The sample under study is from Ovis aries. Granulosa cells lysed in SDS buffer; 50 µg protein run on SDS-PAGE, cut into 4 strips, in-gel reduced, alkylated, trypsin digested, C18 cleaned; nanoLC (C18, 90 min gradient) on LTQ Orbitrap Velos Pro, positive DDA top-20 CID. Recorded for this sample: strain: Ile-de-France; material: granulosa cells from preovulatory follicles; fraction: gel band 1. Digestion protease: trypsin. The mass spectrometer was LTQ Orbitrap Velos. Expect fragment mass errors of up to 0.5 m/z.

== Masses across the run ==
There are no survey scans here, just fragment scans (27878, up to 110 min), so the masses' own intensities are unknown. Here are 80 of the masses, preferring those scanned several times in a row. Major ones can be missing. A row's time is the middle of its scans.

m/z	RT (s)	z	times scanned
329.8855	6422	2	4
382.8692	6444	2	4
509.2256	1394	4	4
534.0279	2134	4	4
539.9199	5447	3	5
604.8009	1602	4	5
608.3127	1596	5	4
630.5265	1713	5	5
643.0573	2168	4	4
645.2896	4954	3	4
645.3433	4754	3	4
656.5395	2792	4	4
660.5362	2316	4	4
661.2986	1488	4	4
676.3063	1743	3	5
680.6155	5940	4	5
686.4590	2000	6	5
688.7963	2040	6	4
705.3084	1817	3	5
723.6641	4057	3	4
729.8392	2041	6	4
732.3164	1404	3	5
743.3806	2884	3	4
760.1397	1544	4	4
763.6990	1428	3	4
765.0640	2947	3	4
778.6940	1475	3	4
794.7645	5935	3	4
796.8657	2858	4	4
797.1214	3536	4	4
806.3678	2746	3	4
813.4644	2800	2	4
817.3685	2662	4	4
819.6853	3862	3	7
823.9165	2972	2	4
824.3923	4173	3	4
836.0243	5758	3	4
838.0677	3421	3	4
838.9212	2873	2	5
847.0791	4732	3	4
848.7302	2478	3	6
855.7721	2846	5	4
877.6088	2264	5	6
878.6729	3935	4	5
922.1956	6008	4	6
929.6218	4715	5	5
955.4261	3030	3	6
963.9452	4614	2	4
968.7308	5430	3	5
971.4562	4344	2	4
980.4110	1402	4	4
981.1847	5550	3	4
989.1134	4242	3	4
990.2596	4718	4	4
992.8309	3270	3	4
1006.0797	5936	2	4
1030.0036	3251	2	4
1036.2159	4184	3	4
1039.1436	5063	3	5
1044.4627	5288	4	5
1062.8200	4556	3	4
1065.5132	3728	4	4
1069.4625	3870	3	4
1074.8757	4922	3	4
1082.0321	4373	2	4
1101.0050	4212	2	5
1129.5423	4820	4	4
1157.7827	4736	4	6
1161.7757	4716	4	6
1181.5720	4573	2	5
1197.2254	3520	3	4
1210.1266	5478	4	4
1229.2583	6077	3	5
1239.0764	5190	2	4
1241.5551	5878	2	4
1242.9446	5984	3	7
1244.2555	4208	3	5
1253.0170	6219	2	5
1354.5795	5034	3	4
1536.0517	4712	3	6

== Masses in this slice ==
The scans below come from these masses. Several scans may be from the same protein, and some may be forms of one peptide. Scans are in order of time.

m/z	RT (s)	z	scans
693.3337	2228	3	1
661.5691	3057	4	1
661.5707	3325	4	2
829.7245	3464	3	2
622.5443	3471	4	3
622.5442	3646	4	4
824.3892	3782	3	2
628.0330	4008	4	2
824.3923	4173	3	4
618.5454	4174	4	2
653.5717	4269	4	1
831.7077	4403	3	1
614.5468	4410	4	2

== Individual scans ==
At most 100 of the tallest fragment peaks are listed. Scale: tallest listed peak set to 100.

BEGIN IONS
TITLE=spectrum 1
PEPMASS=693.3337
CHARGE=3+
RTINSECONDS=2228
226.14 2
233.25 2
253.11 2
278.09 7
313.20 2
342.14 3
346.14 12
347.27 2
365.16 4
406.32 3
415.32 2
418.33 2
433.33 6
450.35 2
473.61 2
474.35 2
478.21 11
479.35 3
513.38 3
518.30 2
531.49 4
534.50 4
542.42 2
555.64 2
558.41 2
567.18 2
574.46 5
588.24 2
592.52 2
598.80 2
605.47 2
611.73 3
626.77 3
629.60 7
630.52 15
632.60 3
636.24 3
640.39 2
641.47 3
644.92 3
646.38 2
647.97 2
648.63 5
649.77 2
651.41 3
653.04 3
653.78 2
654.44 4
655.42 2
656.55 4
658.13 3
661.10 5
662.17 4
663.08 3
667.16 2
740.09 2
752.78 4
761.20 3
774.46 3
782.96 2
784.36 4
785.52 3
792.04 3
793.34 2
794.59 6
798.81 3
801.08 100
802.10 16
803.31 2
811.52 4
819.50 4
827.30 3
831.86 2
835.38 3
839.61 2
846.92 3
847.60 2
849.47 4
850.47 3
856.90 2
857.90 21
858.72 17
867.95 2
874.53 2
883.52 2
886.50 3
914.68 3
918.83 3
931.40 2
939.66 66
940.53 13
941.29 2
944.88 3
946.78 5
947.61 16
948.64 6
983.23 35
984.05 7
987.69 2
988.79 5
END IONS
Identified fragments: b3-H2O+ or b6++ (346.14); y4+ (406.32); b4+ (478.21); b4+ isotope (479.35); y12++ or y6-H2O+ (630.52); y15++ (801.08); b7+ (819.50); y16++ (857.90); y17++ (939.66); y9+ (947.61); y9+ isotope (948.64); y18++ (983.23)
Peptide call: ISYNPDEPSKPSN(+0.98)IESATK [high]

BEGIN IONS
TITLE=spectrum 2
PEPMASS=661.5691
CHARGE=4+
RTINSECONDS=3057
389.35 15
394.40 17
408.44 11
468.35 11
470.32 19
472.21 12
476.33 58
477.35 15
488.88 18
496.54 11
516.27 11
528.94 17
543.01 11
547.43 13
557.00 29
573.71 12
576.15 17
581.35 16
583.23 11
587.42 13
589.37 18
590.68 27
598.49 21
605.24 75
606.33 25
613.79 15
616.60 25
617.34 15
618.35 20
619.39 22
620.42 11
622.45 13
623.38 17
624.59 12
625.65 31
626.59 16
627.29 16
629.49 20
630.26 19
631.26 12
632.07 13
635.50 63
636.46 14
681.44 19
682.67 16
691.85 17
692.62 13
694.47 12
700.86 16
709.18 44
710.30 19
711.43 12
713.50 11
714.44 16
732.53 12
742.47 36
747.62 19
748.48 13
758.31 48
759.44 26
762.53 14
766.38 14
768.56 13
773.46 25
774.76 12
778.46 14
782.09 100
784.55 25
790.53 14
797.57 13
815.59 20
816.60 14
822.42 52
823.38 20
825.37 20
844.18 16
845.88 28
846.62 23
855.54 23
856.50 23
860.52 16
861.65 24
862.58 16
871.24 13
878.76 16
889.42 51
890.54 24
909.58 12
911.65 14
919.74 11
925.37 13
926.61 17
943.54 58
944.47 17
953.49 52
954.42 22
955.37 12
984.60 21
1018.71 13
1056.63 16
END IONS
Identified fragments: y3+ (389.35); y4+ (476.33); y4+ isotope (477.35); y5-H2O+ (587.42); y5+ (605.24); y5+ isotope (606.33); b5+ (709.18); b5+ isotope (710.30); y6+ (742.47); y13++ (782.09); b6+ (822.42); b6+ isotope (823.38); y7+ (856.50); y15++ (911.65); y8+ (943.54); y8+ isotope (944.47); b7+ (953.49); b7+ isotope (954.42); y9+ (1056.63)
Peptide call: RM(+15.99)M(+15.99)EEIMKYETLISNHESTIR [very high]

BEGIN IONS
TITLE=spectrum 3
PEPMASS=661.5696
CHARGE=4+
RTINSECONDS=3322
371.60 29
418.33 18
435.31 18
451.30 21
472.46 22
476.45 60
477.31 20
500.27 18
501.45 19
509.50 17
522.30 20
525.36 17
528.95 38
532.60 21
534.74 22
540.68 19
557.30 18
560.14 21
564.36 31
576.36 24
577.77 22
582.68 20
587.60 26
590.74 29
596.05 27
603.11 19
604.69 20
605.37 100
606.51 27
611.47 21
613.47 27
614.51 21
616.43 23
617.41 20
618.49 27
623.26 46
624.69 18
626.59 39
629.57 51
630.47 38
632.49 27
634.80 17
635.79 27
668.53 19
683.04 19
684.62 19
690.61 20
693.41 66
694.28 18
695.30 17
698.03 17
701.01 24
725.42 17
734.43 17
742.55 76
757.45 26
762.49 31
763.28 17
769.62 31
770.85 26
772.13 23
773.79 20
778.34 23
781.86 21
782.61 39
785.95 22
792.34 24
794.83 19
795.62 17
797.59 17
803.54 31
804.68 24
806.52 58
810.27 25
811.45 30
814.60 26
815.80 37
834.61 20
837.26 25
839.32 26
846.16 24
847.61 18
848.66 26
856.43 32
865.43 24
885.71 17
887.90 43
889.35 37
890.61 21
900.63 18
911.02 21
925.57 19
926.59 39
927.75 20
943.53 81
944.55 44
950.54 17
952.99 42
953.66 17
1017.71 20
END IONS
Same precursor as scan 2, but 4 min later. A modification may sit on another residue here, which would move the fragments between the two sites. The peaks in common include that scan's y4+, y5+, y6+, y7+ and y8+.
Identified fragments: b3+ (435.31); y4+ (476.45); y9++ (528.95); b4+ (564.36); y5+ (605.37); y5+ isotope (606.51); b5+ (693.41); b5+ isotope (694.28); y6+ (742.55); b6+ (806.52); y14++ (846.16); y7+ (856.43); y8+ (943.53); y8+ isotope (944.55)
Peptide call: RMM(+15.99)EEIM(+15.99)KYETLISNHESTIR [low] / RM(+15.99)MEEIM(+15.99)KYETLISNHESTIR [low]

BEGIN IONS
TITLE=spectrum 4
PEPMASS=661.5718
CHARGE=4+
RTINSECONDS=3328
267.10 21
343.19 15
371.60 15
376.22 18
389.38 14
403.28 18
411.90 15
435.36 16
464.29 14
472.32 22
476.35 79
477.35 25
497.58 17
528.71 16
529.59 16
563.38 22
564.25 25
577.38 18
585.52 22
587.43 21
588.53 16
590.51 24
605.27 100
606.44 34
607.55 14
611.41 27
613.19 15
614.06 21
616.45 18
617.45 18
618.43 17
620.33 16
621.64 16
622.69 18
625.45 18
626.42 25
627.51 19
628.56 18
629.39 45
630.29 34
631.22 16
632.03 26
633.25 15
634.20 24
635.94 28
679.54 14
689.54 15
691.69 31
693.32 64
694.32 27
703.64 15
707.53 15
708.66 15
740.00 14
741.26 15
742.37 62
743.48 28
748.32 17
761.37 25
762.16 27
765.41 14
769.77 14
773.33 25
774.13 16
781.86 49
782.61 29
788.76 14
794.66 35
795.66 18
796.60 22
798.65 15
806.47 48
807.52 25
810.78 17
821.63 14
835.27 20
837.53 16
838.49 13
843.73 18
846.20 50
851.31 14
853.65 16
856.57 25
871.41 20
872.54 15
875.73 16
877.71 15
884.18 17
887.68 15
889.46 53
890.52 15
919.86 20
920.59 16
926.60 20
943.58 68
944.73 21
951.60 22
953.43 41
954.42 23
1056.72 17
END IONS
Same precursor as scan 2, but 5 min later. A modification may sit on another residue here, which would move the fragments between the two sites. Shared peaks include scan 2's y3+, y4+, y5+, y6+, y7+, y8+, y9+ and y13++.
Identified fragments: y3+ (389.38); b3+ (435.36); y4+ (476.35); b4+ (564.25); y10++ (585.52); y5+ (605.27); y5+ isotope (606.44); y11++ (635.94); b5+ (693.32); b5+ isotope (694.32); y6+ (742.37); y6+ isotope (743.48); y13++ (781.86); b12++ (794.66); b6+ (806.47); b6+ isotope (807.52); y14++ (846.20); y7+ (856.57); y8+ (943.58); y8+ isotope (944.73); b15++ (951.60); b7+ (953.43); b7+ isotope (954.42); y9+ (1056.72)
Peptide call: RMM(+15.99)EEIM(+15.99)KYETLISNHESTIR [low] / RM(+15.99)MEEIM(+15.99)KYETLISNHESTIR [low]

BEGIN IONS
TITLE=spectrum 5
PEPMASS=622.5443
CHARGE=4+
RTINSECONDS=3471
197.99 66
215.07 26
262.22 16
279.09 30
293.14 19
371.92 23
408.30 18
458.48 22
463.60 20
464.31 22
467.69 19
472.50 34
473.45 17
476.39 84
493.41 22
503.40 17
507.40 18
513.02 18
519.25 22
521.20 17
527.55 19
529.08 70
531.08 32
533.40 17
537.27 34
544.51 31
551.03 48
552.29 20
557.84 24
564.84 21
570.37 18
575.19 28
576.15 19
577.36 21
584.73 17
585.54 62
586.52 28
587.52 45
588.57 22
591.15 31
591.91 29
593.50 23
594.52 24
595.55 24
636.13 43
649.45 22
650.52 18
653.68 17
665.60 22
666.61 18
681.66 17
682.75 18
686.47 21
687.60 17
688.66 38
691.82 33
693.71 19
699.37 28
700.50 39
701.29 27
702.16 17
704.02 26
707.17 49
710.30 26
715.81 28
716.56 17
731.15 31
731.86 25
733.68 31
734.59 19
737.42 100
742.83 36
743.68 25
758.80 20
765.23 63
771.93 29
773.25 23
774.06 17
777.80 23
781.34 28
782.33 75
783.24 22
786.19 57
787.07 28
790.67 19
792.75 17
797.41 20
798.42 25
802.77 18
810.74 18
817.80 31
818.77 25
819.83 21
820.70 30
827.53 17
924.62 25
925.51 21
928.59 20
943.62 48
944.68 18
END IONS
Against scan 2, this peptide measures about 156.10 Da lighter. Recurring here: that scan's y4+, y8+ and y13++. Moved by the same mass: that scan's b7+ to 797.41 (b6+ here).
Identified fragments: b2+ (279.09); b3+ (408.30); y8++ (472.50); y4+ (476.39); b4-H2O+ (519.25); y9++ (529.08); b4+ (537.27); y10++ (585.54); y11++ (636.13); y12++ (700.50); b11++ (716.56); y18+++ (737.42); b12++ or y13-H2O++ (773.25); y13++ (782.33); b6+ (797.41); y8+ (943.62); y8+ isotope (944.68)
Peptide call: MM(+15.99)EEIM(+15.99)KYETLISNHESTIR [low] / M(+15.99)MEEIM(+15.99)KYETLISNHESTIR [low]

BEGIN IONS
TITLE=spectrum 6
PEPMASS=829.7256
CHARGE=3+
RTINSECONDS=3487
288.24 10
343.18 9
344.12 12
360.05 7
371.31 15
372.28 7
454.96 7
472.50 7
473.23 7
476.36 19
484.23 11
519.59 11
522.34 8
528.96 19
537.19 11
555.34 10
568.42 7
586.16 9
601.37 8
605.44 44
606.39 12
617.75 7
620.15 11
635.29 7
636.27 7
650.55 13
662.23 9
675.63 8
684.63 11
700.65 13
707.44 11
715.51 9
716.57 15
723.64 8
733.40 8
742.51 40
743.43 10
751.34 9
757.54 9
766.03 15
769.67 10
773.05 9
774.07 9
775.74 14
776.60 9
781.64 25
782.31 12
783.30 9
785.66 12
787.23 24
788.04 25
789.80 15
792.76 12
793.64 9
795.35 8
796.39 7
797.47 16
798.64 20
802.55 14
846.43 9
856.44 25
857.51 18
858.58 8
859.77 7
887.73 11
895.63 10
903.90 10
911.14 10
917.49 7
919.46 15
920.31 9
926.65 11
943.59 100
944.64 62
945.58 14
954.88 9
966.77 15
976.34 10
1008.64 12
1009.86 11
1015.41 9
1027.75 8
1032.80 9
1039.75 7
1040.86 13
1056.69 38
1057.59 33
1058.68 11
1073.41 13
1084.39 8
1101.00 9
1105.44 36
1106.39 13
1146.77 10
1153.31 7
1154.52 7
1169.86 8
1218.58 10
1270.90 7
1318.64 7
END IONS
Compared with scan 2, the neutral mass is about 156.09 Da lighter. The peaks in common include scan 2's y4+, y5+, y6+, y7+, y8+ and y9+. Moved by the same mass: that scan's b7+ to 797.47 (b6+ here).
Identified fragments: y2+ (288.24); y3-H2O+ (371.31); y8++ (472.50); y4+ (476.36); b4+ (537.19); y5+ (605.44); y5+ isotope (606.39); b11++ (716.57); y6+ (742.51); y6+ isotope (743.43); b12++ or y13-H2O++ (773.05); b6+ (797.47); y7+ (856.44); y8+ (943.59); y8+ isotope (944.64); y16++ (976.34); y17++ (1040.86); y9+ (1056.69); y18++ (1105.44); y10+ (1169.86); y11+ (1270.90); b10+ (1318.64)
Peptide call: M(+15.99)MEEIM(+15.99)KYETLISNHESTIR [low] / MM(+15.99)EEIM(+15.99)KYETLISNHESTIR [low]

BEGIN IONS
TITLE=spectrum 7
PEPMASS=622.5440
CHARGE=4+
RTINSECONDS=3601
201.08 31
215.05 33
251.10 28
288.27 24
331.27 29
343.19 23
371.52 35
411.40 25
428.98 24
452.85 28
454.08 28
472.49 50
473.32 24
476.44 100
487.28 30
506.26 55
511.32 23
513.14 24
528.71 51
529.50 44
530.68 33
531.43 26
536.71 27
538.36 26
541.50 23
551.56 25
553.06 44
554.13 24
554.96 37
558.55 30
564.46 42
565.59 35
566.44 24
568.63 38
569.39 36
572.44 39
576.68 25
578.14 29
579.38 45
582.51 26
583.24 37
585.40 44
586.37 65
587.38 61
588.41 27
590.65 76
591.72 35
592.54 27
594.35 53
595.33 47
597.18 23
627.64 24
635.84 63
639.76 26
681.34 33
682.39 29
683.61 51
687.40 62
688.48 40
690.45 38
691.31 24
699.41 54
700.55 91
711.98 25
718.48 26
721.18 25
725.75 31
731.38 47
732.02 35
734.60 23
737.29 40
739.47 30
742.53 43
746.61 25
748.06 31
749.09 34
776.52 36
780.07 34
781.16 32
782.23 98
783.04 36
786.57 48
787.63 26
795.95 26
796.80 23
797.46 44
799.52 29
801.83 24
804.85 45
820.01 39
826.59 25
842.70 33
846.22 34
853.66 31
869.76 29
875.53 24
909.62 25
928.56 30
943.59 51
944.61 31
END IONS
Compared with scan 2, this peptide measures about 156.10 Da lighter. Shared peaks include scan 2's y4+, y6+, y8+ and y13++. Shifted by that mass: scan 2's b7+ to 797.46 (b6+ here).
Identified fragments: y2+ (288.27); y7++ (428.98); y4+ (476.44); y10++ (585.40); y12++ (700.55); y6+ (742.53); y13++ (782.23); b6+ (797.46); y14++ (846.22); y8+ (943.59); y8+ isotope (944.61)
Peptide call: M(+15.99)M(+15.99)EEIMKYETLISNHESTIR [low] / M(+15.99)MEEIM(+15.99)KYETLISNHESTIR [very low] / MM(+15.99)EEIM(+15.99)KYETLISNHESTIR [very low]

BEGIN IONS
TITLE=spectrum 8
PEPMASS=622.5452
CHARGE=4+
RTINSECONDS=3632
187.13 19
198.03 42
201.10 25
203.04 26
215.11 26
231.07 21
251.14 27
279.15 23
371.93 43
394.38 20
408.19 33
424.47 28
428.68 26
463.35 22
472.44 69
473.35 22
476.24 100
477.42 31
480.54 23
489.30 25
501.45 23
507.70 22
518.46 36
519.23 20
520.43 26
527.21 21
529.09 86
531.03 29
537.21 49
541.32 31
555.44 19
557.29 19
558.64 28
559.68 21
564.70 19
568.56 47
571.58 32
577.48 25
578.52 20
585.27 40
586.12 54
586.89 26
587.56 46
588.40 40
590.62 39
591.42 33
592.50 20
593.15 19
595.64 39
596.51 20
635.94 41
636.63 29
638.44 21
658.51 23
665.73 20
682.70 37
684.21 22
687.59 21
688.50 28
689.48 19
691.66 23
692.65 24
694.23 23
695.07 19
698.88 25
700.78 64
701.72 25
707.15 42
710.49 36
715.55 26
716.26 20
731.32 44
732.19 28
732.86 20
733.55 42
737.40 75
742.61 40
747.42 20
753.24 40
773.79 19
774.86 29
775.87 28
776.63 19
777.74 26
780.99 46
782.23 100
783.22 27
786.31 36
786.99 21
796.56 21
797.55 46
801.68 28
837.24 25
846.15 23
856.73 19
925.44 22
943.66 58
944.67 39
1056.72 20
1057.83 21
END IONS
Relative to scan 2, the neutral mass is about 156.10 Da lighter. The peaks in common include that scan's y4+, y6+, y7+, y8+, y9+ and y13++. Moved by the same mass: scan 2's b7+ to 797.55 (b6+ here).
Identified fragments: b2+ (279.15); b3+ (408.19); y4+ (476.24); y4+ isotope (477.42); b4+ (537.21); y11++ (635.94); y12++ or b17+++ (700.78); y18+++ (737.40); y6+ (742.61); y19+++ (780.99); y13++ (782.23); b6+ (797.55); y14++ (846.15); y7+ (856.73); b7+ (925.44); y8+ (943.66); y8+ isotope (944.67); y9+ (1056.72)
Peptide call: M(+15.99)MEEIM(+15.99)KYETLISNHESTIR [low] / MM(+15.99)EEIM(+15.99)KYETLISNHESTIR [very low]

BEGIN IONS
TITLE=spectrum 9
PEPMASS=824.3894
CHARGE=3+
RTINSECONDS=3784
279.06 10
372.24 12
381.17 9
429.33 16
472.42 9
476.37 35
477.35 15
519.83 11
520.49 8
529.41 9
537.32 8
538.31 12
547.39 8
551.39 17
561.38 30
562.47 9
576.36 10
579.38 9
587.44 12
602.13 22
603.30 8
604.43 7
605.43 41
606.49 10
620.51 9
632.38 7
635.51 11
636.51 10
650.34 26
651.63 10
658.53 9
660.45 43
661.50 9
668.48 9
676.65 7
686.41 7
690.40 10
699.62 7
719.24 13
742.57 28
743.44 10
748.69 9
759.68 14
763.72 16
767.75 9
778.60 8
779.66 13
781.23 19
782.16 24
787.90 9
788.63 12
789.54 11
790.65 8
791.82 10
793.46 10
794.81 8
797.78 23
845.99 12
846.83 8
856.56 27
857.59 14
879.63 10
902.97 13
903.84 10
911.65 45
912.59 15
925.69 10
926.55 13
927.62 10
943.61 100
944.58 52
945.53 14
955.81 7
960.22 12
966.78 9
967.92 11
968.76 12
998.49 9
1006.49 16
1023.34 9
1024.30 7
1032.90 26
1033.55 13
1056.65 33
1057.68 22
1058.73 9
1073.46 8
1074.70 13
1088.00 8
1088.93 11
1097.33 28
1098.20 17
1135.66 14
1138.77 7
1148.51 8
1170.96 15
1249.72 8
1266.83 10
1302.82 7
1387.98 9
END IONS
Compared with scan 2, the neutral mass is about 172.10 Da lighter. Recurring here: scan 2's y4+, y5+, y6+, y7+, y8+, y9+, y13++ and y15++. Shifted by that mass: that scan's b5+ to 537.32 (b4+ here), b6+ to 650.34 (b5+ here).
Identified fragments: y4+ (476.37); y4+ isotope (477.35); b4+ (537.32); y5-H2O+ (587.44); y5+ (605.43); y5+ isotope (606.49); b5-H2O+ (632.38); b5+ (650.34); b11-H2O++ (699.62); y6+ (742.57); y6+ isotope (743.44); y13++ (782.16); y14++ (845.99); y7+ (856.56); y7+ isotope (857.59); y15++ (911.65); y8-NH3+ (926.55); y8-NH3+ isotope (927.62); y8+ (943.61); y8+ isotope (944.58); b16++ (998.49); y9+ (1056.65); y9+ isotope (1057.68); y18++ (1097.33); y19++ (1170.96); b10+ (1302.82)
Peptide call: MM(+15.99)EEIMKYETLISNHESTIR [low] / M(+15.99)MEEIMKYETLISNHESTIR [low]

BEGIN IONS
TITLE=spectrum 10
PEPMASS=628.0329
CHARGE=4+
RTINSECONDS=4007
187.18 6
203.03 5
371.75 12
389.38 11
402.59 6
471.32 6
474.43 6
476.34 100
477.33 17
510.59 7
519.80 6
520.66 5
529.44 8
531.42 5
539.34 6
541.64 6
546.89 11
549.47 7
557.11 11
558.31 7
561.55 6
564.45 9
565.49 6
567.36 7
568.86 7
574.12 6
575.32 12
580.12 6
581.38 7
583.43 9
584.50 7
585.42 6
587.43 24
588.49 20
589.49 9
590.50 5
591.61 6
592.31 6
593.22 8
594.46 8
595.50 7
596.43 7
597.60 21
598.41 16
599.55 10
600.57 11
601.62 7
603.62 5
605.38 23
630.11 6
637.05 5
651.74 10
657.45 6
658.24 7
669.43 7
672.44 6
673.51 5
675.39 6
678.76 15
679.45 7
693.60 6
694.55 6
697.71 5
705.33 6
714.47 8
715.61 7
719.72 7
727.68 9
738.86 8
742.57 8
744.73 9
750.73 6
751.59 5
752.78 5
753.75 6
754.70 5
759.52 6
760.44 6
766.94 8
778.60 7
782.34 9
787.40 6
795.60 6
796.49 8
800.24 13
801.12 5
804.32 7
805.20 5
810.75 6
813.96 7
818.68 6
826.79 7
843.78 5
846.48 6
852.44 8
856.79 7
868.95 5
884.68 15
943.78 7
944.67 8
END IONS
Identified fragments: y6++ (371.75); y3+ (389.38); y4+ (476.34); y4+ isotope (477.33); b4-H2O+ (557.11); y14+++ (564.45); b4+ (575.32); y5-H2O+ (587.43); y5+ (605.38); b16+++ (678.76); b11++ (727.68); y6+ (742.57); y18+++ (744.73); y13++ or y19-H2O+++ (782.34); b14++ (884.68)
Peptide call: M(+15.99)MEEIMKYETLISNHESTIR, carrying a calcium ion in place of two protons (+37.947 Da) at an undetermined site [low] / MM(+15.99)EEIMKYETLISNHESTIR, carrying a calcium ion in place of two protons (+37.947 Da) at an undetermined site [very low] / MMEEIM(+15.99)KYETLISNHESTIR with a calcium ion in place of two protons (+37.947 Da); the site is not settled [very low]

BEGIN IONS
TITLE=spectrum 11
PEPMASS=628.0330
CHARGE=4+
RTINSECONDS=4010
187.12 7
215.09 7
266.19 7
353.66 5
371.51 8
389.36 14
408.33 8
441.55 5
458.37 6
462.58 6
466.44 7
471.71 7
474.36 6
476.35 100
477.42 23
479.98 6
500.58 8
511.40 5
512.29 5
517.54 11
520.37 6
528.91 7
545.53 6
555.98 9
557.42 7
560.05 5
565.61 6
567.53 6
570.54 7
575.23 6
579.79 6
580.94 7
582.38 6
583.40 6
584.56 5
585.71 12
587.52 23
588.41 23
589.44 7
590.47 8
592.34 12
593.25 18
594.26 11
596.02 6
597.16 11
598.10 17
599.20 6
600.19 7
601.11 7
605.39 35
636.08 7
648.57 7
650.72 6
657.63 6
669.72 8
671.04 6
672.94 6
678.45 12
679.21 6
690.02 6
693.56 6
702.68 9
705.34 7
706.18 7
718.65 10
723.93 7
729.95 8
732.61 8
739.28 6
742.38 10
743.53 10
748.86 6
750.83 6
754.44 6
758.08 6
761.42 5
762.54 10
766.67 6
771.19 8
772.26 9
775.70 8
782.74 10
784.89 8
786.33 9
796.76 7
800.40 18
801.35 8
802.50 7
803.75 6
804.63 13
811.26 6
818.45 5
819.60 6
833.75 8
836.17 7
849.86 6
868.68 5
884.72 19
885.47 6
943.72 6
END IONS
Compared with scan 2, the neutral mass is about 134.14 Da lighter. Recurring here: that scan's y3+, y4+, y5+ and y6+. Shifted by that mass: that scan's b5+ to 575.23 (b4+ here).
Identified fragments: y3+ (389.36); y4+ (476.35); y4+ isotope (477.42); b8++ (555.98); b4+ (575.23); y10++ (585.71); y5-NH3+ (588.41); y5-NH3+ isotope (589.44); y5+ (605.39); y6+ (742.38); b14++ (884.72)
Peptide call: M(+15.99)MEEIMKYETLISNHESTIR plus a calcium ion in place of two protons (+37.947 Da), site not determined [low] / MM(+15.99)EEIMKYETLISNHESTIR with a calcium ion in place of two protons (+37.947 Da); the site is not settled [very low] / MMEEIM(+15.99)KYETLISNHESTIR, carrying a calcium ion in place of two protons (+37.947 Da) at an undetermined site [very low]

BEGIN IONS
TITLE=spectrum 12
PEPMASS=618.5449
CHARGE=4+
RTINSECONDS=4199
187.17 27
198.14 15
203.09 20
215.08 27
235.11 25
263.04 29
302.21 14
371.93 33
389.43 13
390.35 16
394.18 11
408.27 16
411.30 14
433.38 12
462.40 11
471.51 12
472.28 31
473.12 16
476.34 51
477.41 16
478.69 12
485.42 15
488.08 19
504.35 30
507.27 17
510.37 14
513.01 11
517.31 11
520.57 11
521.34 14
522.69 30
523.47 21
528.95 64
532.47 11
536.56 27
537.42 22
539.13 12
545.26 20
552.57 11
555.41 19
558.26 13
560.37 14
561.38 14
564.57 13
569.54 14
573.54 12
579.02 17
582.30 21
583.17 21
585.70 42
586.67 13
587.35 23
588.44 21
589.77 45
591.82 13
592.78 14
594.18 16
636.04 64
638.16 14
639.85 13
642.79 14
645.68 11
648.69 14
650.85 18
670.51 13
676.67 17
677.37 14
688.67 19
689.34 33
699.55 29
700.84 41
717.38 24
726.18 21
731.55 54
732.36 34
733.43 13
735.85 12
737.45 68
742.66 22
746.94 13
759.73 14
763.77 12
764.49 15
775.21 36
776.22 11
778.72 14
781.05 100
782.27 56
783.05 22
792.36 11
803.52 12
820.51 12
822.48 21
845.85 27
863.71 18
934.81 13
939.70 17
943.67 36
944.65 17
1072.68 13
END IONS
Compared with scan 2, the neutral mass is about 172.10 Da lighter. The peaks in common include that scan's y3+, y4+ and y8+.
Identified fragments: a2+ (235.11); b2+ (263.04); y6++ (371.93); y3+ (389.43); y8++ (472.28); y4+ (476.34); y4+ isotope (477.41); y9++ (528.95); y10++ (585.70); y11++ (636.04); y12++ (700.84); y18+++ (737.45); y19+++ or b6+ (781.05); y14++ (845.85); y8+ (943.67); y8+ isotope (944.65)
Peptide call: MMEEIM(+15.99)KYETLISNHESTIR [low] / M(+15.99)MEEIMKYETLISNHESTIR [very low] / MM(+15.99)EEIMKYETLISNHESTIR [very low]

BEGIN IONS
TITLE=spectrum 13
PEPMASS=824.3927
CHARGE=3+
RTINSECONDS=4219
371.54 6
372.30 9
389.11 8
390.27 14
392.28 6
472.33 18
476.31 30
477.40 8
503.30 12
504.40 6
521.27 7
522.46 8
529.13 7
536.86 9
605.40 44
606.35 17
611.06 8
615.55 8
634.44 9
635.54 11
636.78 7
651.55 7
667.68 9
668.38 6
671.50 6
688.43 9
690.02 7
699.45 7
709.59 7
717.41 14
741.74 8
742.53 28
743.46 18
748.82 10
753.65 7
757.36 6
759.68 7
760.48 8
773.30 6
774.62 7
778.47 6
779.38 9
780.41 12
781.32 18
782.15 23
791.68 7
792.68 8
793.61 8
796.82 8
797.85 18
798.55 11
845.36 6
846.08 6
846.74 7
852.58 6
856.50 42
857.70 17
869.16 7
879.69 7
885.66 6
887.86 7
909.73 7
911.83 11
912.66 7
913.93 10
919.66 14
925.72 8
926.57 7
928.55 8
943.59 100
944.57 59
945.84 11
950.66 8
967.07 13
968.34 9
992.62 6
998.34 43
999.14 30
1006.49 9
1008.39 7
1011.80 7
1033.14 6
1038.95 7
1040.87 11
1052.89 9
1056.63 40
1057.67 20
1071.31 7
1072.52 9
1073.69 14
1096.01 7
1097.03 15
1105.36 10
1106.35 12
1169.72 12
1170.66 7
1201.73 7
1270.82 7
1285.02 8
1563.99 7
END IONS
Compared with scan 2, the neutral mass is about 172.09 Da lighter. Shared peaks include that scan's y4+, y5+, y6+, y7+, y8+, y9+ and y13++. Moved by the same mass: scan 2's b7+ to 781.32 (b6+ here).
Identified fragments: b3+ (392.28); y8++ (472.33); y4+ (476.31); y4+ isotope (477.40); b4-H2O+ (503.30); b4+ (521.27); b8++ (536.86); y5+ (605.40); b5+ (634.44); y6+ (742.53); b6+ (781.32); y13++ (782.15); y14++ (846.08); y7+ (856.50); y15++ (919.66); y8+ (943.59); y8+ isotope (944.57); y16-H2O++ (967.07); b16++ (998.34); y17++ (1040.87); y9+ (1056.63); y9+ isotope (1057.67); b8+ (1072.52); y18++ (1105.36); y10+ (1169.72); y11+ (1270.82)
Peptide call: MMEEIM(+15.99)KYETLISNHESTIR [high] / MM(+15.99)EEIMKYETLISNHESTIR [very low]

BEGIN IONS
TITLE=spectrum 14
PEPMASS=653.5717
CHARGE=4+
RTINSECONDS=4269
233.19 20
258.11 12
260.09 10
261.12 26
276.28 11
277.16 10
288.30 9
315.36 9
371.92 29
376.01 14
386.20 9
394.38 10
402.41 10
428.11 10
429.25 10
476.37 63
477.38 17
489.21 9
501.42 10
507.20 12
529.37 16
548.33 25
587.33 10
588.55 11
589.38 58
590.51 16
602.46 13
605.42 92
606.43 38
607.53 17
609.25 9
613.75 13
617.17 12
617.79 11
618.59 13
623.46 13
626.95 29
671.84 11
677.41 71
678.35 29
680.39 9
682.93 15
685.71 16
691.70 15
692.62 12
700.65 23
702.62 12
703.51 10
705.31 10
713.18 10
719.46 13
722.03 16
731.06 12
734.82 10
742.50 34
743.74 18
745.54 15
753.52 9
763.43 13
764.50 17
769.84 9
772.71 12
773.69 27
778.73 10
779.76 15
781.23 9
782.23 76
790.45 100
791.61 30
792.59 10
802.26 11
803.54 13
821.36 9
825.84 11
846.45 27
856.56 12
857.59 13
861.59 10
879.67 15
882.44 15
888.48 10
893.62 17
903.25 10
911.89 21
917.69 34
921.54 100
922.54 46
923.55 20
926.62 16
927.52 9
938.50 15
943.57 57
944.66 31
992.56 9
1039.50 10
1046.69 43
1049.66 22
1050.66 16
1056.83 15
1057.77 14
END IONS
Relative to scan 2, the neutral mass is about 31.99 Da lighter. The peaks in common include scan 2's y4+, y5+, y6+, y7+, y8+ and y13++. Shifted by that mass: that scan's b5+ to 677.41, b6+ to 790.45, b7+ to 921.54.
Identified fragments: y2+ (288.30); y4+ (476.37); y4+ isotope (477.38); b4+ (548.33); y5+ (605.42); y5+ isotope (606.43); b5+ (677.41); b5+ isotope (678.35); y12++ (700.65); b11++ (722.03); y6+ (742.50); b12++ (778.73); y13++ (782.23); b6+ (790.45); b6+ isotope (791.61); y7+ (856.56); b7+ (921.54); b7+ isotope (922.54); y8+ (943.57); y8+ isotope (944.66); b8+ (1049.66); b8+ isotope (1050.66)
Peptide call: RMMEEIMKYETLISNHESTIR [very high]

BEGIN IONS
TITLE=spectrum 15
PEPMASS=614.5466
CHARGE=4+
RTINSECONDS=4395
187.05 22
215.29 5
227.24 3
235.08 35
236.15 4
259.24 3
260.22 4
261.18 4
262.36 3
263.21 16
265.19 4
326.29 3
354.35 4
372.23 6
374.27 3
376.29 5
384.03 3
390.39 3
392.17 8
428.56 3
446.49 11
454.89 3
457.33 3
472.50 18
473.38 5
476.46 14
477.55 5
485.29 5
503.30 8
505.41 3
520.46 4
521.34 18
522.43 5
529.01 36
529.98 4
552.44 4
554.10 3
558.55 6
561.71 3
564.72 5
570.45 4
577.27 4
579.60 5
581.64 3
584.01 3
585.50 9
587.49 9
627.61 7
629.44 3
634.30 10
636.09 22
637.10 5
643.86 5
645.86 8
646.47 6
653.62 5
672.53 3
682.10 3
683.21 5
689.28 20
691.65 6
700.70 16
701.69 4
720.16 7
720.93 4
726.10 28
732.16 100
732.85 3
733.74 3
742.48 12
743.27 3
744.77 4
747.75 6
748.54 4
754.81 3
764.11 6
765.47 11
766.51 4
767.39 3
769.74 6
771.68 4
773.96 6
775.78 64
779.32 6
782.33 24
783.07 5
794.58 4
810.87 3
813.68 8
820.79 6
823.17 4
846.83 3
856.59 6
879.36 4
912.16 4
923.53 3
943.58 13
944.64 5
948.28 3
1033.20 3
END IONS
Relative to scan 13, this peptide measures about 16.00 Da lighter. Shared peaks include scan 13's b4+, b5+, y4+, y6+, y7+, y8+, y8++ and y13++. Moved by the same mass: that scan's b6+ to 765.47.
Identified fragments: a2+ (235.08); b2+ (263.21); b3+ (392.17); y8++ (472.50); y4+ (476.46); y4+ isotope (477.55); b4+ (521.34); b4+ isotope (522.43); b8++ or y9++ (529.01); y10++ (585.50); y5-H2O+ (587.49); b5+ (634.30); y11++ (636.09); y16+++ (645.86); y12++ or b11++ (700.70); y18+++ (732.16); y6+ (742.48); b6+ (765.47); b6+ isotope (766.51); y19+++ (775.78); y13++ (782.33); y7+ (856.59); y8+ (943.58); y8+ isotope (944.64)
Peptide call: MMEEIMKYETLISNHESTIR [very high]

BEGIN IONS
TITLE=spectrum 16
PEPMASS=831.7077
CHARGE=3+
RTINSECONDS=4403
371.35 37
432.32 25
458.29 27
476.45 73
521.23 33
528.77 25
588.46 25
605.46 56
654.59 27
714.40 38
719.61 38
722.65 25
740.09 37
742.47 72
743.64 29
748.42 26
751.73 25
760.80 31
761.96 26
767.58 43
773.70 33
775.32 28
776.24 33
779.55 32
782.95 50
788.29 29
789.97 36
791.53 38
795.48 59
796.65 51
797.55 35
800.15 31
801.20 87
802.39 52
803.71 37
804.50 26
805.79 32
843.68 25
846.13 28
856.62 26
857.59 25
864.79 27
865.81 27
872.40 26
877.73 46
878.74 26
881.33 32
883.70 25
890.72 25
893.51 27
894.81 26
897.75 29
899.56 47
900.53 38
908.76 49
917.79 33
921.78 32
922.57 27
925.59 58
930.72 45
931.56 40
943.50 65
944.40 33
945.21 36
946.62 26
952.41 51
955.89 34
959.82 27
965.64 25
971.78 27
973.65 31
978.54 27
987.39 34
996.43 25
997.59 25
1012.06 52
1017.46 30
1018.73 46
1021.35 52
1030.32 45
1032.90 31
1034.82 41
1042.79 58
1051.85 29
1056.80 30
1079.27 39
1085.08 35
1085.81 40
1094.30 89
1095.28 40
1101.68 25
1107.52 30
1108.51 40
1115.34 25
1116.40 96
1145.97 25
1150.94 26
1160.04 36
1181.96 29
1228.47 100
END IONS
Relative to scan 15, the neutral mass is about 37.94 Da heavier. Shared peaks include that scan's b4+, y4+, y6+, y7+ and y8+. Moved by the same mass, divided by the ion's charge: scan 15's y13++ to 801.20, y19+++ to 788.29.
Identified fragments: y4-H2O+ (458.29); y4+ (476.45); b4+ (521.23); y5-NH3+ (588.46); y5+ (605.46); y12++ or b11++ (719.61); y6+ (742.47); y6+ isotope (743.64); b12++ (776.24); y19+++ (788.29); y13++ (801.20); y7+ (856.62); b7+ (893.51); y15++ (930.72); y8+ (943.50); y8+ isotope (944.40); b15++ (945.21); y16++ (987.39); y17++ (1051.85); y9+ (1056.80); y18++ (1116.40); b19++ (1160.04); y19++ (1181.96)
Peptide call: MMEEIMKYETLISNHESTIR + a calcium ion in place of two protons (+37.947 Da) (site open) [high]

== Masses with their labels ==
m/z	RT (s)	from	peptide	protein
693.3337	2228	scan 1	ISYNPDEPSKPSN(+0.98)IESATK	FGG
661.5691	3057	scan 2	RM(+15.99)M(+15.99)EEIMKYETLISNHESTIR	FGG
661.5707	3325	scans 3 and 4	RMM(+15.99)EEIM(+15.99)KYETLISNHESTIR (site uncertain)	FGG
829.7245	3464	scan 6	M(+15.99)MEEIM(+15.99)KYETLISNHESTIR (site uncertain)	FGG
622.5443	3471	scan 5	MM(+15.99)EEIM(+15.99)KYETLISNHESTIR (site uncertain)	FGG
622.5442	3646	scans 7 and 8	M(+15.99)MEEIM(+15.99)KYETLISNHESTIR (site uncertain)	FGG
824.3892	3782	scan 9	MM(+15.99)EEIMKYETLISNHESTIR (site uncertain)	FGG
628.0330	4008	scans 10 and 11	M(+15.99)MEEIMKYETLISNHESTIR with a calcium ion in place of two protons (+37.947 Da) (unlocalised) (site uncertain)	FGG
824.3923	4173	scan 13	MMEEIM(+15.99)KYETLISNHESTIR (site uncertain)	FGG
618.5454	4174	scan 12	MMEEIM(+15.99)KYETLISNHESTIR (site uncertain)	FGG
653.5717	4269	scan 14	RMMEEIMKYETLISNHESTIR	FGG
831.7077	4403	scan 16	MMEEIMKYETLISNHESTIR, carrying a calcium ion in place of two protons (+37.947 Da) at an undetermined site	FGG
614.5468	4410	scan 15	MMEEIMKYETLISNHESTIR	FGG

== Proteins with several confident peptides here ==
- Scans 1, 2, 3, 4, 5, 6, 7, 8, 9, 10, 11, 12, 13, 14, 15 and 16: 3 peptides of Fibrinogen gamma chain (FGG, A0AC11BYL8). These scans cover residues 90-108 and 112-132 of its 434 residues.